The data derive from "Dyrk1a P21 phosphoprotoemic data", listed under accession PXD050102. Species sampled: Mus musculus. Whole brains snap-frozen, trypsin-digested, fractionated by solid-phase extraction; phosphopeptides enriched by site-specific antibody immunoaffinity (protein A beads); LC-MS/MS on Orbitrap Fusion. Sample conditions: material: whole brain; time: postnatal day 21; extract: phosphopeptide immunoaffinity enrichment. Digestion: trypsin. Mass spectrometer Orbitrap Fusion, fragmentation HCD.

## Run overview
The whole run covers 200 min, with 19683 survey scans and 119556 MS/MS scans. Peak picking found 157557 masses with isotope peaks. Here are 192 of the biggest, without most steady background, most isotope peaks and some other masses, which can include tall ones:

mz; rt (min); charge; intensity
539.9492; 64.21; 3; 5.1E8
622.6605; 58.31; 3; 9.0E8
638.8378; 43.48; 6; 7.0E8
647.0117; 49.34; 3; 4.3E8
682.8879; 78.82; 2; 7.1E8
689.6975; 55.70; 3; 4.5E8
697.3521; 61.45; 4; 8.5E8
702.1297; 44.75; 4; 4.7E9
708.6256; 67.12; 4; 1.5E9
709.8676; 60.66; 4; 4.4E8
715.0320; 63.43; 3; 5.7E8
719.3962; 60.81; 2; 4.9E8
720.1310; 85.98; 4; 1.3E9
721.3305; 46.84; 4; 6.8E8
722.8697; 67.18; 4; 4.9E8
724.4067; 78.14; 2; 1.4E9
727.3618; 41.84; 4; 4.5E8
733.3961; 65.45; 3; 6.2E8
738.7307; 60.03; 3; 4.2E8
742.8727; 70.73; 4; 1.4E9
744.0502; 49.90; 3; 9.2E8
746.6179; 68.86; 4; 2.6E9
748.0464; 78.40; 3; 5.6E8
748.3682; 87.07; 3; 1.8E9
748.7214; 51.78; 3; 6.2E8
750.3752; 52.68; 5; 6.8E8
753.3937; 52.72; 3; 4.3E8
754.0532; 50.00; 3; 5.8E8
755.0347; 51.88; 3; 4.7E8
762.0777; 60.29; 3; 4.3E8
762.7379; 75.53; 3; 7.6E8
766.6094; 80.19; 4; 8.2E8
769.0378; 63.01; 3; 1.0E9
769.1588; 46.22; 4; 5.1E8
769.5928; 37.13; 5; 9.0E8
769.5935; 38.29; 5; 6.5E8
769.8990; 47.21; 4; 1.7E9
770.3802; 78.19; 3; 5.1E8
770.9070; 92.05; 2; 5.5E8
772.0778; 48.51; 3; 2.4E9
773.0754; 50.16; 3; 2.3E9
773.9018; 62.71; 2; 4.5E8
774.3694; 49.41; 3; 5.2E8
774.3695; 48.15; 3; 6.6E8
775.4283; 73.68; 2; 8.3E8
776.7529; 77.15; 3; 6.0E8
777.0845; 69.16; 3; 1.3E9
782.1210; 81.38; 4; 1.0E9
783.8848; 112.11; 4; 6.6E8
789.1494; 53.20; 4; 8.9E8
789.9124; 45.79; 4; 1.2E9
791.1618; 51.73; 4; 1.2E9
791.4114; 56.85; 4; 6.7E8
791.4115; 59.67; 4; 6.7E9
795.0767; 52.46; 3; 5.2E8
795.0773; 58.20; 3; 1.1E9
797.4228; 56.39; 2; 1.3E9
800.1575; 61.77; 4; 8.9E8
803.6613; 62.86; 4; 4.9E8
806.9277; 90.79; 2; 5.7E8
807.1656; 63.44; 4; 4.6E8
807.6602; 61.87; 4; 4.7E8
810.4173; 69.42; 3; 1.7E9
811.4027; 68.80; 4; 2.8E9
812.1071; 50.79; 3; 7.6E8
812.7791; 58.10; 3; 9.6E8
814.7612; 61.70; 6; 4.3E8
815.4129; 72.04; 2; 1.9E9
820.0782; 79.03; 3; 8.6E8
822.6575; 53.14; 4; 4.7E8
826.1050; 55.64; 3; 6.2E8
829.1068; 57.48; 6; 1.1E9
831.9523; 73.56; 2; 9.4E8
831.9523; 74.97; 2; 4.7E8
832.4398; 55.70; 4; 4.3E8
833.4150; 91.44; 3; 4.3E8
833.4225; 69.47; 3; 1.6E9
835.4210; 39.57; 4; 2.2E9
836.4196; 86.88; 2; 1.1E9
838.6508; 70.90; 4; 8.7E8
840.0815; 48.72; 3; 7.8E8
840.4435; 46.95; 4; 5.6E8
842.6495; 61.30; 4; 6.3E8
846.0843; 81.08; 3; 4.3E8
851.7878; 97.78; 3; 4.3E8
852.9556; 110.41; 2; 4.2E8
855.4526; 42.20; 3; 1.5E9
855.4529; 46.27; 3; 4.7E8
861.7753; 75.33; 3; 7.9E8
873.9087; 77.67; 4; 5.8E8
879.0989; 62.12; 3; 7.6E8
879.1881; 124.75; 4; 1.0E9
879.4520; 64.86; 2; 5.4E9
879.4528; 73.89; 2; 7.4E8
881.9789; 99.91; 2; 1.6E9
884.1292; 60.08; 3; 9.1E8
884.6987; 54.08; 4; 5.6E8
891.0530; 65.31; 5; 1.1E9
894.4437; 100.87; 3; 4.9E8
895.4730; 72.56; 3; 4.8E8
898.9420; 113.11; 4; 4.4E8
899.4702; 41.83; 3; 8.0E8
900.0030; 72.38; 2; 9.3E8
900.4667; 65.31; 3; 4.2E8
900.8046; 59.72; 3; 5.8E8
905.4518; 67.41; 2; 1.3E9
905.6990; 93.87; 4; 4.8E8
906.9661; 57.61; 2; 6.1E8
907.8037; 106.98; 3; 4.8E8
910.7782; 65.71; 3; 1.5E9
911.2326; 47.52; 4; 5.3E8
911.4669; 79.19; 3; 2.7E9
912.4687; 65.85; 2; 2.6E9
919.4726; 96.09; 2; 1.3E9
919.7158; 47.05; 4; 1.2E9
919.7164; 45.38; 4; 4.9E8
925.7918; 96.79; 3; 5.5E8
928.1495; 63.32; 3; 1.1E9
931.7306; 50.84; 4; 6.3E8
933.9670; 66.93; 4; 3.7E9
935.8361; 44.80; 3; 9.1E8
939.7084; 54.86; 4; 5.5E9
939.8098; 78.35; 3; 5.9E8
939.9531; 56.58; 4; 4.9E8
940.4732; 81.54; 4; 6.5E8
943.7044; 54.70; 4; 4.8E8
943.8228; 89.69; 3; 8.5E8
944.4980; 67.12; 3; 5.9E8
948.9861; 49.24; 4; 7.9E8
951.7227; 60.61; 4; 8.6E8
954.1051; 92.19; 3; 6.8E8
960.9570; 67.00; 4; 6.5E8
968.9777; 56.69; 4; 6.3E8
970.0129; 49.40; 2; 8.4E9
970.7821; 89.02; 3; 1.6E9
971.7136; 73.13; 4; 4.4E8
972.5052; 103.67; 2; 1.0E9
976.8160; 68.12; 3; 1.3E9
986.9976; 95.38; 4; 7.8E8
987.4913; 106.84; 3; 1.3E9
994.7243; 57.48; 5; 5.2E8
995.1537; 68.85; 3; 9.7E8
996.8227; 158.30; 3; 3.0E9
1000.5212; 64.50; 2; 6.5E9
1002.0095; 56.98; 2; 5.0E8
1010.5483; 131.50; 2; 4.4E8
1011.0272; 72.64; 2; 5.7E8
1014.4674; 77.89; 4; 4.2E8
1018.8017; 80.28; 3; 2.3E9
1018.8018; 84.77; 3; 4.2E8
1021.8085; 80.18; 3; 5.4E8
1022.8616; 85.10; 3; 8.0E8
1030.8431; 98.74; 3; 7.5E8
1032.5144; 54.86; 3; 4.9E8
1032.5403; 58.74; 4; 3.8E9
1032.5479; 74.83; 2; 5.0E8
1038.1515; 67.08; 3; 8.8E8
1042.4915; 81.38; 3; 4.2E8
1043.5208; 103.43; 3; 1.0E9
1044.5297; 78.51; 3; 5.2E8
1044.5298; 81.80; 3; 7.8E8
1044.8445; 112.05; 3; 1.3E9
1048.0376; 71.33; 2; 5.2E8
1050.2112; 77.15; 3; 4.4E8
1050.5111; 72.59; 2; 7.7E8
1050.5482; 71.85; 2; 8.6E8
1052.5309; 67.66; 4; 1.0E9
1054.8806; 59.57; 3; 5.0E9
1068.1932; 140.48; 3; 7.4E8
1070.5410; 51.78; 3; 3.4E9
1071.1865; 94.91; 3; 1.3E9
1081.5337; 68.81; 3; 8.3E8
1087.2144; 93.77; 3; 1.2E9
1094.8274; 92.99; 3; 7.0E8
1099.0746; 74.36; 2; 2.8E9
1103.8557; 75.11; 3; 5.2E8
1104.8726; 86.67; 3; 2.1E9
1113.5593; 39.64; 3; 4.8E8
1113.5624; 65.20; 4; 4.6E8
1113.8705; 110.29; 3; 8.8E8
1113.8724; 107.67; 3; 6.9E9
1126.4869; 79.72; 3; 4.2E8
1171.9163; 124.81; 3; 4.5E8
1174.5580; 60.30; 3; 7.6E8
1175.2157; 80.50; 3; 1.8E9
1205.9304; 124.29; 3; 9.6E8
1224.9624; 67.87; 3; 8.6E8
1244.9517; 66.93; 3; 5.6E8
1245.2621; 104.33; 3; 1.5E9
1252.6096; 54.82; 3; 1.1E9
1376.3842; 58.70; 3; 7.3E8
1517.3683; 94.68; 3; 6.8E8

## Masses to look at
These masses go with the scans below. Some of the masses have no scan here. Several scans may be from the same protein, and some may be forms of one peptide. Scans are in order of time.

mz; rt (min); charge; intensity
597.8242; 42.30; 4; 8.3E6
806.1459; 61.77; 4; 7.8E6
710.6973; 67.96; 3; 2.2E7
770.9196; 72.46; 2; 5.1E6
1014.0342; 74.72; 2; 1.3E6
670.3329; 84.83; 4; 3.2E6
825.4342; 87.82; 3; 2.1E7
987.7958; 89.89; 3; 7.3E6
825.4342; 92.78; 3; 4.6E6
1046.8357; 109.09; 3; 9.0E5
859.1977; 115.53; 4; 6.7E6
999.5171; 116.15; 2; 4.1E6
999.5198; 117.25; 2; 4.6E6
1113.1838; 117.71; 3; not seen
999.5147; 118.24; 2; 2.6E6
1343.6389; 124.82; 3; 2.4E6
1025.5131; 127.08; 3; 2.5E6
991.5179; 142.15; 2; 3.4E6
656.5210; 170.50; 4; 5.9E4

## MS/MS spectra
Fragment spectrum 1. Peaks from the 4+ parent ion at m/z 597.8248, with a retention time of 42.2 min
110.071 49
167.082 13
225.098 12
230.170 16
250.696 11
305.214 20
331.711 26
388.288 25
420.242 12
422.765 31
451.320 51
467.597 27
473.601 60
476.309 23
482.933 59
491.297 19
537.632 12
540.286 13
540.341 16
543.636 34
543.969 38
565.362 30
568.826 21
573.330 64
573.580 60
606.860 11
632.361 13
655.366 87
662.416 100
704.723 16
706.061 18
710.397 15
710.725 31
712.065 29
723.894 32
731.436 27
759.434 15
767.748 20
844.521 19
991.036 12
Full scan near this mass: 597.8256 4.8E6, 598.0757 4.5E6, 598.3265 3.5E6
Potential peptides:
1) (+304.21)-DK(+304.21)VQDN(+0.98)HLS(+79.97)PNK(+304.21) - highly likely
Peak assignments: 110.071 = imm H; 305.214 = tag ion; 331.711 = y3^2; 420.242 = b1; 422.765 = y5-H3PO4^2; 451.320 = y1; 476.309 = b3^2; 482.933 = b7^3; 491.297 = y6-H3PO4^2; 540.286 = y6^2; 540.341 = b4^2; 565.362 = y2; 573.330 = parent-H3PO4^4; 573.580 = parent-H3PO4^4+i; 655.366 = b6^2; 662.416 = y3; 723.894 = b7^2; 731.436 = y4-H3PO4; 844.521 = y5-H3PO4

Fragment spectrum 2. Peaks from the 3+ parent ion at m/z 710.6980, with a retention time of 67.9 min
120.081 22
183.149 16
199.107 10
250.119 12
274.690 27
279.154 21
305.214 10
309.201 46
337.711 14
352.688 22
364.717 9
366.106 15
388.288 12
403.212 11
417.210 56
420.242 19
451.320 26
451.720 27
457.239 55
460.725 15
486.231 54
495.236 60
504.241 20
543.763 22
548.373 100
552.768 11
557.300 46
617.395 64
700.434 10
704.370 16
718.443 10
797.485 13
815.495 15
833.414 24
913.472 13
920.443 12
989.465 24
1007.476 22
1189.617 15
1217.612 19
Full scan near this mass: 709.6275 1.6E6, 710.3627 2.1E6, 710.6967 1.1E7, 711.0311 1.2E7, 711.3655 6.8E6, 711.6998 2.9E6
Potential peptides:
1) (+304.21)-N(+0.98)HFESSPLPTS(+79.97)PK(+304.21) - more likely than not
Peak assignments: 120.081 = imm F; 199.107 = PT internal; 274.690 = y2^2; 279.154 = b2^2; 305.214 = tag ion; 309.201 = y3-H3PO4^2; 352.688 = b3^2; 366.106 = PTS(+79.97) internal; 417.210 = b4^2; 420.242 = b1; 451.320 = y1; 451.720 = b5-H2O^2; 457.239 = y5^2; 460.725 = b5^2; 495.236 = b6-H2O^2; 504.241 = b6^2; 543.763 = b7-H2O^2; 548.373 = y2; 552.768 = b7^2; 557.300 = b2; 617.395 = y3-H3PO4; 704.370 = b3; 718.443 = y4-H3PO4; 815.495 = y5-H3PO4; 833.414 = b4; 913.472 = y5; 920.443 = b5; 989.465 = b6-H2O; 1007.476 = b6; 1189.617 = a8; 1217.612 = b8

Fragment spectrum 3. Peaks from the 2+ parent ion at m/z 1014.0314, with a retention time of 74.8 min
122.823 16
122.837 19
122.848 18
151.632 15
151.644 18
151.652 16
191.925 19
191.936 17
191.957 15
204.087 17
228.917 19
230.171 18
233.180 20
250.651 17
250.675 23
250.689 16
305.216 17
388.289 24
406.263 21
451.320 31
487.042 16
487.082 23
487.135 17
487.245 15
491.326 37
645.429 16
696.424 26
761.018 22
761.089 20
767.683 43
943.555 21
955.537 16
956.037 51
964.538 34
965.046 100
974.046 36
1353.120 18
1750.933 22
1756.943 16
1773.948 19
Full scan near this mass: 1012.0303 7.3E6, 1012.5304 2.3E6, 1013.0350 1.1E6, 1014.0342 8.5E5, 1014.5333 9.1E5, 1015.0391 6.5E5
Potential peptides:
1) (+304.21)-TAAS(+79.97)SSSELLSGTK(+304.21) - less likely
2) (+304.21)-TAASS(+79.97)SSELLSGTK(+304.21) - less likely
3) (+304.21)-TAASSS(+79.97)SELLSGTK(+304.21) - less likely
4) (+304.21)-TAASSSS(+79.97)ELLSGTK(+304.21) - less likely
Peak assignments (first sequence): 305.216 = tag ion; 406.263 = b1; 451.320 = y1; 696.424 = y4; 965.046 = parent-H3PO4^2

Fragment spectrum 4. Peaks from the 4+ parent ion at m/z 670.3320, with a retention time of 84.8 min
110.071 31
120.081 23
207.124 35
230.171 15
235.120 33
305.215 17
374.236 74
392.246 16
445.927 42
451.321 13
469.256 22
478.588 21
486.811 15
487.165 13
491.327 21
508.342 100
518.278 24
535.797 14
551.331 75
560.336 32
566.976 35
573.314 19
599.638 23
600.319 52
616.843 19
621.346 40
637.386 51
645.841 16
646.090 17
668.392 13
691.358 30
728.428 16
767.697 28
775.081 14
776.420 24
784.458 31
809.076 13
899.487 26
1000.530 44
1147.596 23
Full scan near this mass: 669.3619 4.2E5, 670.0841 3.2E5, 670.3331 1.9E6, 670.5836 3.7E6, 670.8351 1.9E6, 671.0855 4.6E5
Potential peptides:
1) (+304.21)-S(+79.97)PS(+79.97)K(+304.21)EPHFTDFEGK(+304.21) - almost certain
Peak assignments: 110.071 = imm H; 120.081 = imm F; 305.215 = tag ion; 451.321 = y1; 508.342 = y2; 535.797 = b4-H3PO4^2; 600.319 = b5-H3PO4^2; 637.386 = y3; 645.841 = parent-H3PO4^4; 646.090 = parent-H3PO4^4+i; 691.358 = y9^2; 784.458 = y4; 899.487 = y5; 1000.530 = y6; 1147.596 = y7

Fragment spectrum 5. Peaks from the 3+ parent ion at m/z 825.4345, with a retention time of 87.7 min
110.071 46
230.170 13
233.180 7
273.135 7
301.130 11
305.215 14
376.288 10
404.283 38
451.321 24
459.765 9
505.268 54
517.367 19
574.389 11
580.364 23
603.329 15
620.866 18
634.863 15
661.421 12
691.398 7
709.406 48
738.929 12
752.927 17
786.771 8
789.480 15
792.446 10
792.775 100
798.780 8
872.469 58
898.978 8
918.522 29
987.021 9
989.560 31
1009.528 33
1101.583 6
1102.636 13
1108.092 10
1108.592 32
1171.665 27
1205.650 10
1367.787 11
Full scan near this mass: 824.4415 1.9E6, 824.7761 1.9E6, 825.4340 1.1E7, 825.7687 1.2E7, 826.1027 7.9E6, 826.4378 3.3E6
Potential peptides:
1) (+304.21)-VLGSQEALS(+79.97)PVHYEEK(+304.21) - almost certain
Peak assignments: 110.071 = imm H; 273.135 = HY-CO internal; 301.130 = HY internal; 305.215 = tag ion; 376.288 = a1; 404.283 = b1; 451.321 = y1; 505.268 = y5^2; 517.367 = b2; 574.389 = b3; 580.364 = y2; 603.329 = y7^2; 661.421 = b4; 691.398 = y3-H2O; 709.406 = y3; 752.927 = b12-H3PO4^2; 789.480 = b5; 792.775 = parent-H3PO4^3; 872.469 = y4; 898.978 = b14-H3PO4^2; 918.522 = b6; 987.021 = y15-H3PO4^2; 989.560 = b7; 1009.528 = y5; 1102.636 = b8; 1108.592 = y6; 1171.665 = b9-H3PO4; 1205.650 = y7; 1367.787 = b11-H3PO4

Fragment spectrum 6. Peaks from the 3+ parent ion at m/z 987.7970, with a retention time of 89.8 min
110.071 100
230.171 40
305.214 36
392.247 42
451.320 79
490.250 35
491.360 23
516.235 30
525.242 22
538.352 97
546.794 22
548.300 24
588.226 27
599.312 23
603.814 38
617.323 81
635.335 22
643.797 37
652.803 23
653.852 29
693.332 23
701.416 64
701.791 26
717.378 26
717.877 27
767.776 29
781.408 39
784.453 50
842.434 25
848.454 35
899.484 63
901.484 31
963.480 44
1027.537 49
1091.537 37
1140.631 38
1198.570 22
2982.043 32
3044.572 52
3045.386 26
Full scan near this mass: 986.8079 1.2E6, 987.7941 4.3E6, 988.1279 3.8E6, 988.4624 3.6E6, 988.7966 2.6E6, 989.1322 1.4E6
Potential peptides:
1) (+304.21)-SSS(+79.97)S(+79.97)PQHLNVQQLQDM(+15.99)YSK(+304.21) - more likely than not
2) (+304.21)-SS(+79.97)SS(+79.97)PQHLNVQQLQDM(+15.99)YSK(+304.21) - less likely
Peak assignments (first sequence): 110.071 = imm H; 305.214 = tag ion; 392.247 = b1; 451.320 = y1; 538.352 = y2; 548.300 = b3-H3PO4; 588.226 = b7^2; 652.803 = b9-H3PO4^2; 701.416 = y3; 701.791 = b9^2; 784.453 = y4-CH4SO; 848.454 = y4; 899.484 = y5-CH4SO; 963.480 = y5; 1027.537 = y6-CH4SO; 1091.537 = y6; 1140.631 = y7-CH4SO

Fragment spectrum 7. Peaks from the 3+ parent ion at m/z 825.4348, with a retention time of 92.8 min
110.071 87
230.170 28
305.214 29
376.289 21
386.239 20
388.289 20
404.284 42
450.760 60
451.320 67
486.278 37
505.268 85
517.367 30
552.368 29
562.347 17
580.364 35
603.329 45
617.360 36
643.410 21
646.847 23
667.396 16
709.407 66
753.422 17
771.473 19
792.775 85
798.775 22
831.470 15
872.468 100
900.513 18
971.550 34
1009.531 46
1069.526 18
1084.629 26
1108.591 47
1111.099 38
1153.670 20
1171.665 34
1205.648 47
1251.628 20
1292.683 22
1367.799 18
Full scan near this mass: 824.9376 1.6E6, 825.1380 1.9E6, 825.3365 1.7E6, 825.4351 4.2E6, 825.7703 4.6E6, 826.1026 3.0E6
Same precursor as scan 5, but 5 min later. A modification may sit on another residue here, which would move the fragments between the two sites. The peaks in common include that scan's y2, y3, y4, y5, y5^2, y6, y7 and y7^2.
Potential peptides:
1) (+304.21)-VLGS(+79.97)QEALSPVHYEEK(+304.21) - almost certain
Peak assignments: 110.071 = imm H; 305.214 = tag ion; 376.289 = a1; 404.284 = b1; 451.320 = y1; 505.268 = y5^2; 517.367 = b2; 562.347 = y2-H2O; 580.364 = y2; 603.329 = y7^2; 643.410 = b4-H3PO4; 646.847 = y8^2; 709.407 = y3; 771.473 = b5-H3PO4; 792.775 = parent-H3PO4^3; 872.468 = y4; 900.513 = b6-H3PO4; 971.550 = b7-H3PO4; 1009.531 = y5; 1069.526 = b7; 1084.629 = b8-H3PO4; 1108.591 = y6; 1171.665 = b9-H3PO4; 1205.648 = y7; 1251.628 = b9-H2O; 1292.683 = y8; 1367.799 = b11-H3PO4

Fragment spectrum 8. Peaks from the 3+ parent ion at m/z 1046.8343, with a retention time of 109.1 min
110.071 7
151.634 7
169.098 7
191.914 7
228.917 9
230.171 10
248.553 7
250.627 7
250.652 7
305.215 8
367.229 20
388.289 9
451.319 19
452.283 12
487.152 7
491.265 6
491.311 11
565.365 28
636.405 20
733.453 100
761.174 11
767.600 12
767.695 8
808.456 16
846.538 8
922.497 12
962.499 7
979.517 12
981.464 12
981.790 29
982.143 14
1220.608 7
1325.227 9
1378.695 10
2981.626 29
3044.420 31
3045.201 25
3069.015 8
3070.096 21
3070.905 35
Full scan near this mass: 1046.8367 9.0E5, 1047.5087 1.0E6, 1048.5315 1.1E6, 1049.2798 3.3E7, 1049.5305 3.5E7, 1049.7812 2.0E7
Potential peptides:
1) (+304.21)-FLAGDNGPGSSASS(+79.97)DTEEDALPANK(+304.21) - about even
2) (+304.21)-FLAGDNGPGSSAS(+79.97)SDTEEDALPANK(+304.21) - less likely
3) (+304.21)-FLAGDNGPGSSASSDT(+79.97)EEDALPANK(+304.21) - less likely
Peak assignments (first sequence): 169.098 = PA internal; 305.215 = tag ion; 367.229 = y4^2; 451.319 = y1; 452.283 = b1; 565.365 = b2; 636.405 = b3; 733.453 = y4; 808.456 = b5; 846.538 = y5; 922.497 = b6; 962.499 = b7-NH3; 979.517 = b7; 1378.695 = b12

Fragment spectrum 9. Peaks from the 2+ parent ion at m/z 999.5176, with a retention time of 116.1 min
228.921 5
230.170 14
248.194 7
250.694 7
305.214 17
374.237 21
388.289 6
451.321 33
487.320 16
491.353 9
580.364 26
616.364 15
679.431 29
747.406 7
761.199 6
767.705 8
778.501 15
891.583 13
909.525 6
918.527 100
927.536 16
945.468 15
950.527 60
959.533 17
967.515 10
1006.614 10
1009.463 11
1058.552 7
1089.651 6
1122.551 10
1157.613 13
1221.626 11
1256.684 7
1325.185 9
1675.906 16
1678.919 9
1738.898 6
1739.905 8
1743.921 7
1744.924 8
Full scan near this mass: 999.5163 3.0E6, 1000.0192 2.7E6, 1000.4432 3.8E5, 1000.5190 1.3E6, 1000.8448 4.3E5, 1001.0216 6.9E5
Potential peptides:
1) (+304.21)-S(+79.97)IEMM(+15.99)DIVVEK(+304.21) - highly likely
Peak assignments: 305.214 = tag ion; 451.321 = y1; 487.320 = b2-H3PO4; 580.364 = y2; 616.364 = b3-H3PO4; 679.431 = y3; 747.406 = b4-H3PO4; 778.501 = y4; 891.583 = y5; 950.527 = parent-H3PO4^2; 967.515 = parent-CH4SO^2; 1006.614 = y6; 1009.463 = b6-H3PO4; 1089.651 = y7-CH4SO; 1122.551 = b7-H3PO4; 1221.626 = b8-H3PO4

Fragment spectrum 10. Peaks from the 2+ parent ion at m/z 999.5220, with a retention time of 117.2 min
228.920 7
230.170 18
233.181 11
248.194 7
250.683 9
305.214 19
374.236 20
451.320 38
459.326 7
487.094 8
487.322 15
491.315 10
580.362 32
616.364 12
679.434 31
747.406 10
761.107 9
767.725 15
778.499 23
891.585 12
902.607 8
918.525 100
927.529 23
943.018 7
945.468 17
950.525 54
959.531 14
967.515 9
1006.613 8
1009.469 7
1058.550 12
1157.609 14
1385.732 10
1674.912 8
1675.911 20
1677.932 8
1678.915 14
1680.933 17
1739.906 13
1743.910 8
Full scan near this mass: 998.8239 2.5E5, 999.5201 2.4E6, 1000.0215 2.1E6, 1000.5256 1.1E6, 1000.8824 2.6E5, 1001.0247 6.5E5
The same precursor as scan 9. Recurring here: that scan's y1, y2, y3, y4, y5 and y6.
Potential peptides:
1) (+304.21)-S(+79.97)IEMM(+15.99)DIVVEK(+304.21) - highly likely
Peak assignments: 305.214 = tag ion; 451.320 = y1; 487.322 = b2-H3PO4; 580.362 = y2; 616.364 = b3-H3PO4; 679.434 = y3; 747.406 = b4-H3PO4; 778.499 = y4; 891.585 = y5; 950.525 = parent-H3PO4^2; 967.515 = parent-CH4SO^2; 1006.613 = y6; 1009.469 = b6-H3PO4

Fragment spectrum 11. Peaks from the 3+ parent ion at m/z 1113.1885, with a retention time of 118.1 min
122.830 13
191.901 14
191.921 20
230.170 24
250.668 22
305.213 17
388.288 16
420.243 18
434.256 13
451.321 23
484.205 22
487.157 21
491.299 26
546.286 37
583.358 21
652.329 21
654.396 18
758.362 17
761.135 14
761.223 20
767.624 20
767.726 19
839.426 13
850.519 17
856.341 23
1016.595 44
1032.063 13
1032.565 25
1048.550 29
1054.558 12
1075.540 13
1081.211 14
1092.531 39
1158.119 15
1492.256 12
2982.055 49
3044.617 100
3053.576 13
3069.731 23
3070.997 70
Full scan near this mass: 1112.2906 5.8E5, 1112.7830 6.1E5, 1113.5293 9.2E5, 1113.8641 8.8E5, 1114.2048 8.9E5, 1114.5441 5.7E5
Potential peptides:
1) (+304.21)-EM(+15.99)APQSQPQEELEMGSMPS(+79.97)PVAPLPTR - highly likely
Peak assignments: 305.213 = tag ion; 434.256 = b1; 583.358 = y5; 652.329 = b3; 654.396 = y6; 850.519 = y8; 1016.595 = y10-H3PO4; 1092.531 = b7

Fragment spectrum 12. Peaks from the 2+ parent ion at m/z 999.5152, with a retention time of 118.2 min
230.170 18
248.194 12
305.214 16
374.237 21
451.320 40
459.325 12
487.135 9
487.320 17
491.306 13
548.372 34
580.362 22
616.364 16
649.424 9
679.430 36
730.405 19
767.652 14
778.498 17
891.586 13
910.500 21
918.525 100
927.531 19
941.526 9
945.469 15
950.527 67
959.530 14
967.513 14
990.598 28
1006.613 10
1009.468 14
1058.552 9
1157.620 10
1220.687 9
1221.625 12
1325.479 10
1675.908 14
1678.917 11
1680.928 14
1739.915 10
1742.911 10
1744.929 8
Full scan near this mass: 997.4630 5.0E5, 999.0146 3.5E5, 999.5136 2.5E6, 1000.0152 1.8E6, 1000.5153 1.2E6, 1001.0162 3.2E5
The same precursor as scan 9, but 2 min later. A modification may sit on another residue here, which would move the fragments between the two sites. Recurring here: scan 9's y1, y2, y3, y4, y5 and y6.
Potential peptides:
1) (+304.21)-S(+79.97)IEM(+15.99)MDIVVEK(+304.21) - about even
2) (+304.21)-S(+79.97)IEMM(+15.99)DIVVEK(+304.21) - about even
Peak assignments (first sequence): 305.214 = tag ion; 451.320 = y1; 487.320 = b2-H3PO4; 580.362 = y2; 616.364 = b3-H3PO4; 679.430 = y3; 778.498 = y4; 891.586 = y5; 950.527 = parent-H3PO4^2; 967.513 = parent-CH4SO^2; 1006.613 = y6; 1009.468 = b6-H3PO4; 1220.687 = y8-CH4SO; 1221.625 = b8-H3PO4

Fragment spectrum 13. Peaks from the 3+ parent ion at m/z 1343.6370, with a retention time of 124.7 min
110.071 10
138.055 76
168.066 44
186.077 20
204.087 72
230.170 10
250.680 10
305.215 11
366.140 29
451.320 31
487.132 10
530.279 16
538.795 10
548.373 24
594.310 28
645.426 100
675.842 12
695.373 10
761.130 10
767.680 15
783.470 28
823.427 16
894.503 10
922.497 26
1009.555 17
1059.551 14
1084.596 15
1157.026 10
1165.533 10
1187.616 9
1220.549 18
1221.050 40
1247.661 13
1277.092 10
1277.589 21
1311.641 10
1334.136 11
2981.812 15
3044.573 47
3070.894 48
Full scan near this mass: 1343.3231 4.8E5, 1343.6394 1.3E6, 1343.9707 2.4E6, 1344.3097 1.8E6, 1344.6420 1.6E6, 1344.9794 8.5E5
Potential peptides:
1) (+304.21)-NFEAGVHQYIDTDTDDEGQLLYSVDSS(+79.97)PPK(+304.21) - about even
2) (+304.21)-NFEAGVHQYIDTDTDDEGQLLY(+79.97)SVDSSPPK(+304.21) - less likely
3) (+304.21)-NFEAGVHQYIDTDTDDEGQLLYS(+79.97)VDSSPPK(+304.21) - less likely
4) (+304.21)-NFEAGVHQYIDTDTDDEGQLLYSVDS(+79.97)SPPK(+304.21) - less likely
Peak assignments (first sequence): 110.071 = imm H; 305.215 = tag ion; 451.320 = y1; 530.279 = b7^2; 548.373 = y2; 594.310 = b8^2; 645.426 = y3; 675.842 = b9^2; 695.373 = b3; 823.427 = b5; 894.503 = a6; 922.497 = b6; 1059.551 = b7; 1187.616 = b8; 1220.549 = b19^2; 1221.050 = b19^2+i; 1277.092 = b20^2; 1277.589 = b20^2+i

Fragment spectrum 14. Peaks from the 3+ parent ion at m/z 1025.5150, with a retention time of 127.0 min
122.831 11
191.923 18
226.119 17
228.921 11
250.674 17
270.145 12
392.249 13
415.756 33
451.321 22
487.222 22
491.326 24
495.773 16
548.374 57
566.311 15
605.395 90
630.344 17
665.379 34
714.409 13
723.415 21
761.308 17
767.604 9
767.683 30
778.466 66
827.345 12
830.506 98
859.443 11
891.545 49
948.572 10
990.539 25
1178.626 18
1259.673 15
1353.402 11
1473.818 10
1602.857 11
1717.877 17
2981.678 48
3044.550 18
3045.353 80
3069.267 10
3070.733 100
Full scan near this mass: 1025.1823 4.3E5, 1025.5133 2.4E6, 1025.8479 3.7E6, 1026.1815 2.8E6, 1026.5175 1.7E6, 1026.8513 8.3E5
Potential peptides:
1) (+304.21)-SSSVLLGDDLS(+79.97)LEDPTAC(+57.02)PQGPK(+304.21) - almost certain
Peak assignments: 226.119 = PQ internal; 270.145 = PTA internal; 392.249 = b1; 415.756 = y5^2; 451.321 = y1; 495.773 = y6^2; 548.374 = y2; 566.311 = b3; 605.395 = y3; 630.344 = y9^2; 665.379 = b4; 778.466 = b5; 830.506 = y5; 891.545 = b6; 948.572 = b7; 990.539 = y6; 1178.626 = b9; 1259.673 = y9; 1473.818 = b12-H3PO4; 1602.857 = b13-H3PO4; 1717.877 = b14-H3PO4

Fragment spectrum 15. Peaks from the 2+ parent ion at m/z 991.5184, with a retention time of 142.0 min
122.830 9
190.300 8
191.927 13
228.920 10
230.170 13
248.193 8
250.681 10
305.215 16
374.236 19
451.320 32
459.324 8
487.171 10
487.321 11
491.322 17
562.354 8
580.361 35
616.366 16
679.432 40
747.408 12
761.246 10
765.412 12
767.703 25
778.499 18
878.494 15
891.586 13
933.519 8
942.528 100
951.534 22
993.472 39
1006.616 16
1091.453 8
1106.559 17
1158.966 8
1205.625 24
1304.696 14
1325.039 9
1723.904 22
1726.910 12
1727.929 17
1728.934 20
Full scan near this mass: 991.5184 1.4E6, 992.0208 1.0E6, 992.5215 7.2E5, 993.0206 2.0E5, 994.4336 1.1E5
Against scan 9, the neutral mass is about 16.00 Da lighter. Recurring here: that scan's y1, y2, y3, y4, y5 and y6.
Potential peptides:
1) (+304.21)-S(+79.97)IEMMDIVVEK(+304.21) - almost certain
Peak assignments: 305.215 = tag ion; 451.320 = y1; 487.321 = b2-H3PO4; 562.354 = y2-H2O; 580.361 = y2; 616.366 = b3-H3PO4; 679.432 = y3; 747.408 = b4-H3PO4; 778.499 = y4; 891.586 = y5; 942.528 = parent-H3PO4^2; 993.472 = b6-H3PO4; 1006.616 = y6; 1091.453 = b6; 1106.559 = b7-H3PO4; 1205.625 = b8-H3PO4; 1304.696 = b9-H3PO4

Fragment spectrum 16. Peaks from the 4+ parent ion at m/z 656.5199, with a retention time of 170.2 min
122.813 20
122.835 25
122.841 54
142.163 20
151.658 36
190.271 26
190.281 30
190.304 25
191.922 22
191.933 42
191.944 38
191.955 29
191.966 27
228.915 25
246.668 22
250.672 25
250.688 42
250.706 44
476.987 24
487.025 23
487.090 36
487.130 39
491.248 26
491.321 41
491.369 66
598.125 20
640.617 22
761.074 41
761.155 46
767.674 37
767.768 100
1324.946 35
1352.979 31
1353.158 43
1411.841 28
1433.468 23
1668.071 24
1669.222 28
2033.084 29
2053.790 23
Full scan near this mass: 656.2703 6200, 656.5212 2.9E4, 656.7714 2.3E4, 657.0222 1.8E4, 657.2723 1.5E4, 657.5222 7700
Potential peptides: no confident match

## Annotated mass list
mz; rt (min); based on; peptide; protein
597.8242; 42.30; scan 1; (+304.21)-DK(+304.21)VQDN(+0.98)HLS(+79.97)PNK(+304.21); Kcnb1
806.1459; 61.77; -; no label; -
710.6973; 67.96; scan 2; (+304.21)-N(+0.98)HFESSPLPTS(+79.97)PK(+304.21) (uncertain); Kcnb1, if the peptide is right
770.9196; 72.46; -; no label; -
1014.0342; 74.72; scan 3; (+304.21)-TAAS(+79.97)SSSELLSGTK(+304.21) (only a guess); Erbin, if the peptide is right
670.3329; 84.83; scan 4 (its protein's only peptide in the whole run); (+304.21)-S(+79.97)PS(+79.97)K(+304.21)EPHFTDFEGK(+304.21); Slc38a3 (rests on one peptide)
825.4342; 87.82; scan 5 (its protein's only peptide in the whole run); (+304.21)-VLGSQEALS(+79.97)PVHYEEK(+304.21); Maoa (rests on one peptide)
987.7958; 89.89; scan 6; (+304.21)-SSS(+79.97)S(+79.97)PQHLNVQQLQDM(+15.99)YSK(+304.21) (site uncertain); Kcnb1
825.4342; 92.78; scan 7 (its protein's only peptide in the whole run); (+304.21)-VLGS(+79.97)QEALSPVHYEEK(+304.21); Maoa (rests on one peptide)
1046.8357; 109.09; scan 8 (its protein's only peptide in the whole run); (+304.21)-FLAGDNGPGSSASS(+79.97)DTEEDALPANK(+304.21) (site uncertain); Mier2 (rests on one peptide)
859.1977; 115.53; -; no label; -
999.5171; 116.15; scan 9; (+304.21)-S(+79.97)IEMM(+15.99)DIVVEK(+304.21); Kcnb1
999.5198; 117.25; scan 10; (+304.21)-S(+79.97)IEMM(+15.99)DIVVEK(+304.21); Kcnb1
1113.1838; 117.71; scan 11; (+304.21)-EM(+15.99)APQSQPQEELEMGSMPS(+79.97)PVAPLPTR; Kcnb1
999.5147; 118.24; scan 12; (+304.21)-S(+79.97)IEM(+15.99)MDIVVEK(+304.21) (site uncertain); Kcnb1
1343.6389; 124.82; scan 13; (+304.21)-NFEAGVHQYIDTDTDDEGQLLYSVDSS(+79.97)PPK(+304.21) (site uncertain); Kcnb1
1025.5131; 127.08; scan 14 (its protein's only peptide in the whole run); (+304.21)-SSSVLLGDDLS(+79.97)LEDPTAC(+57.02)PQGPK(+304.21); Cacna1i (rests on one peptide)
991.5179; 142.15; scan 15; (+304.21)-S(+79.97)IEMMDIVVEK(+304.21); Kcnb1
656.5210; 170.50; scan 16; no label; -

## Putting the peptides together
- Scans 1, 6, 9, 10, 11, 12, 13 and 15: 5 peptides of Potassium voltage-gated channel subfamily B member 1 (Kcnb1, Q03717). These scans cover residues 457-467, 476-487, 517-535, 549-575 and 746-775 of its 857 residues. Scan 2 may belong here too.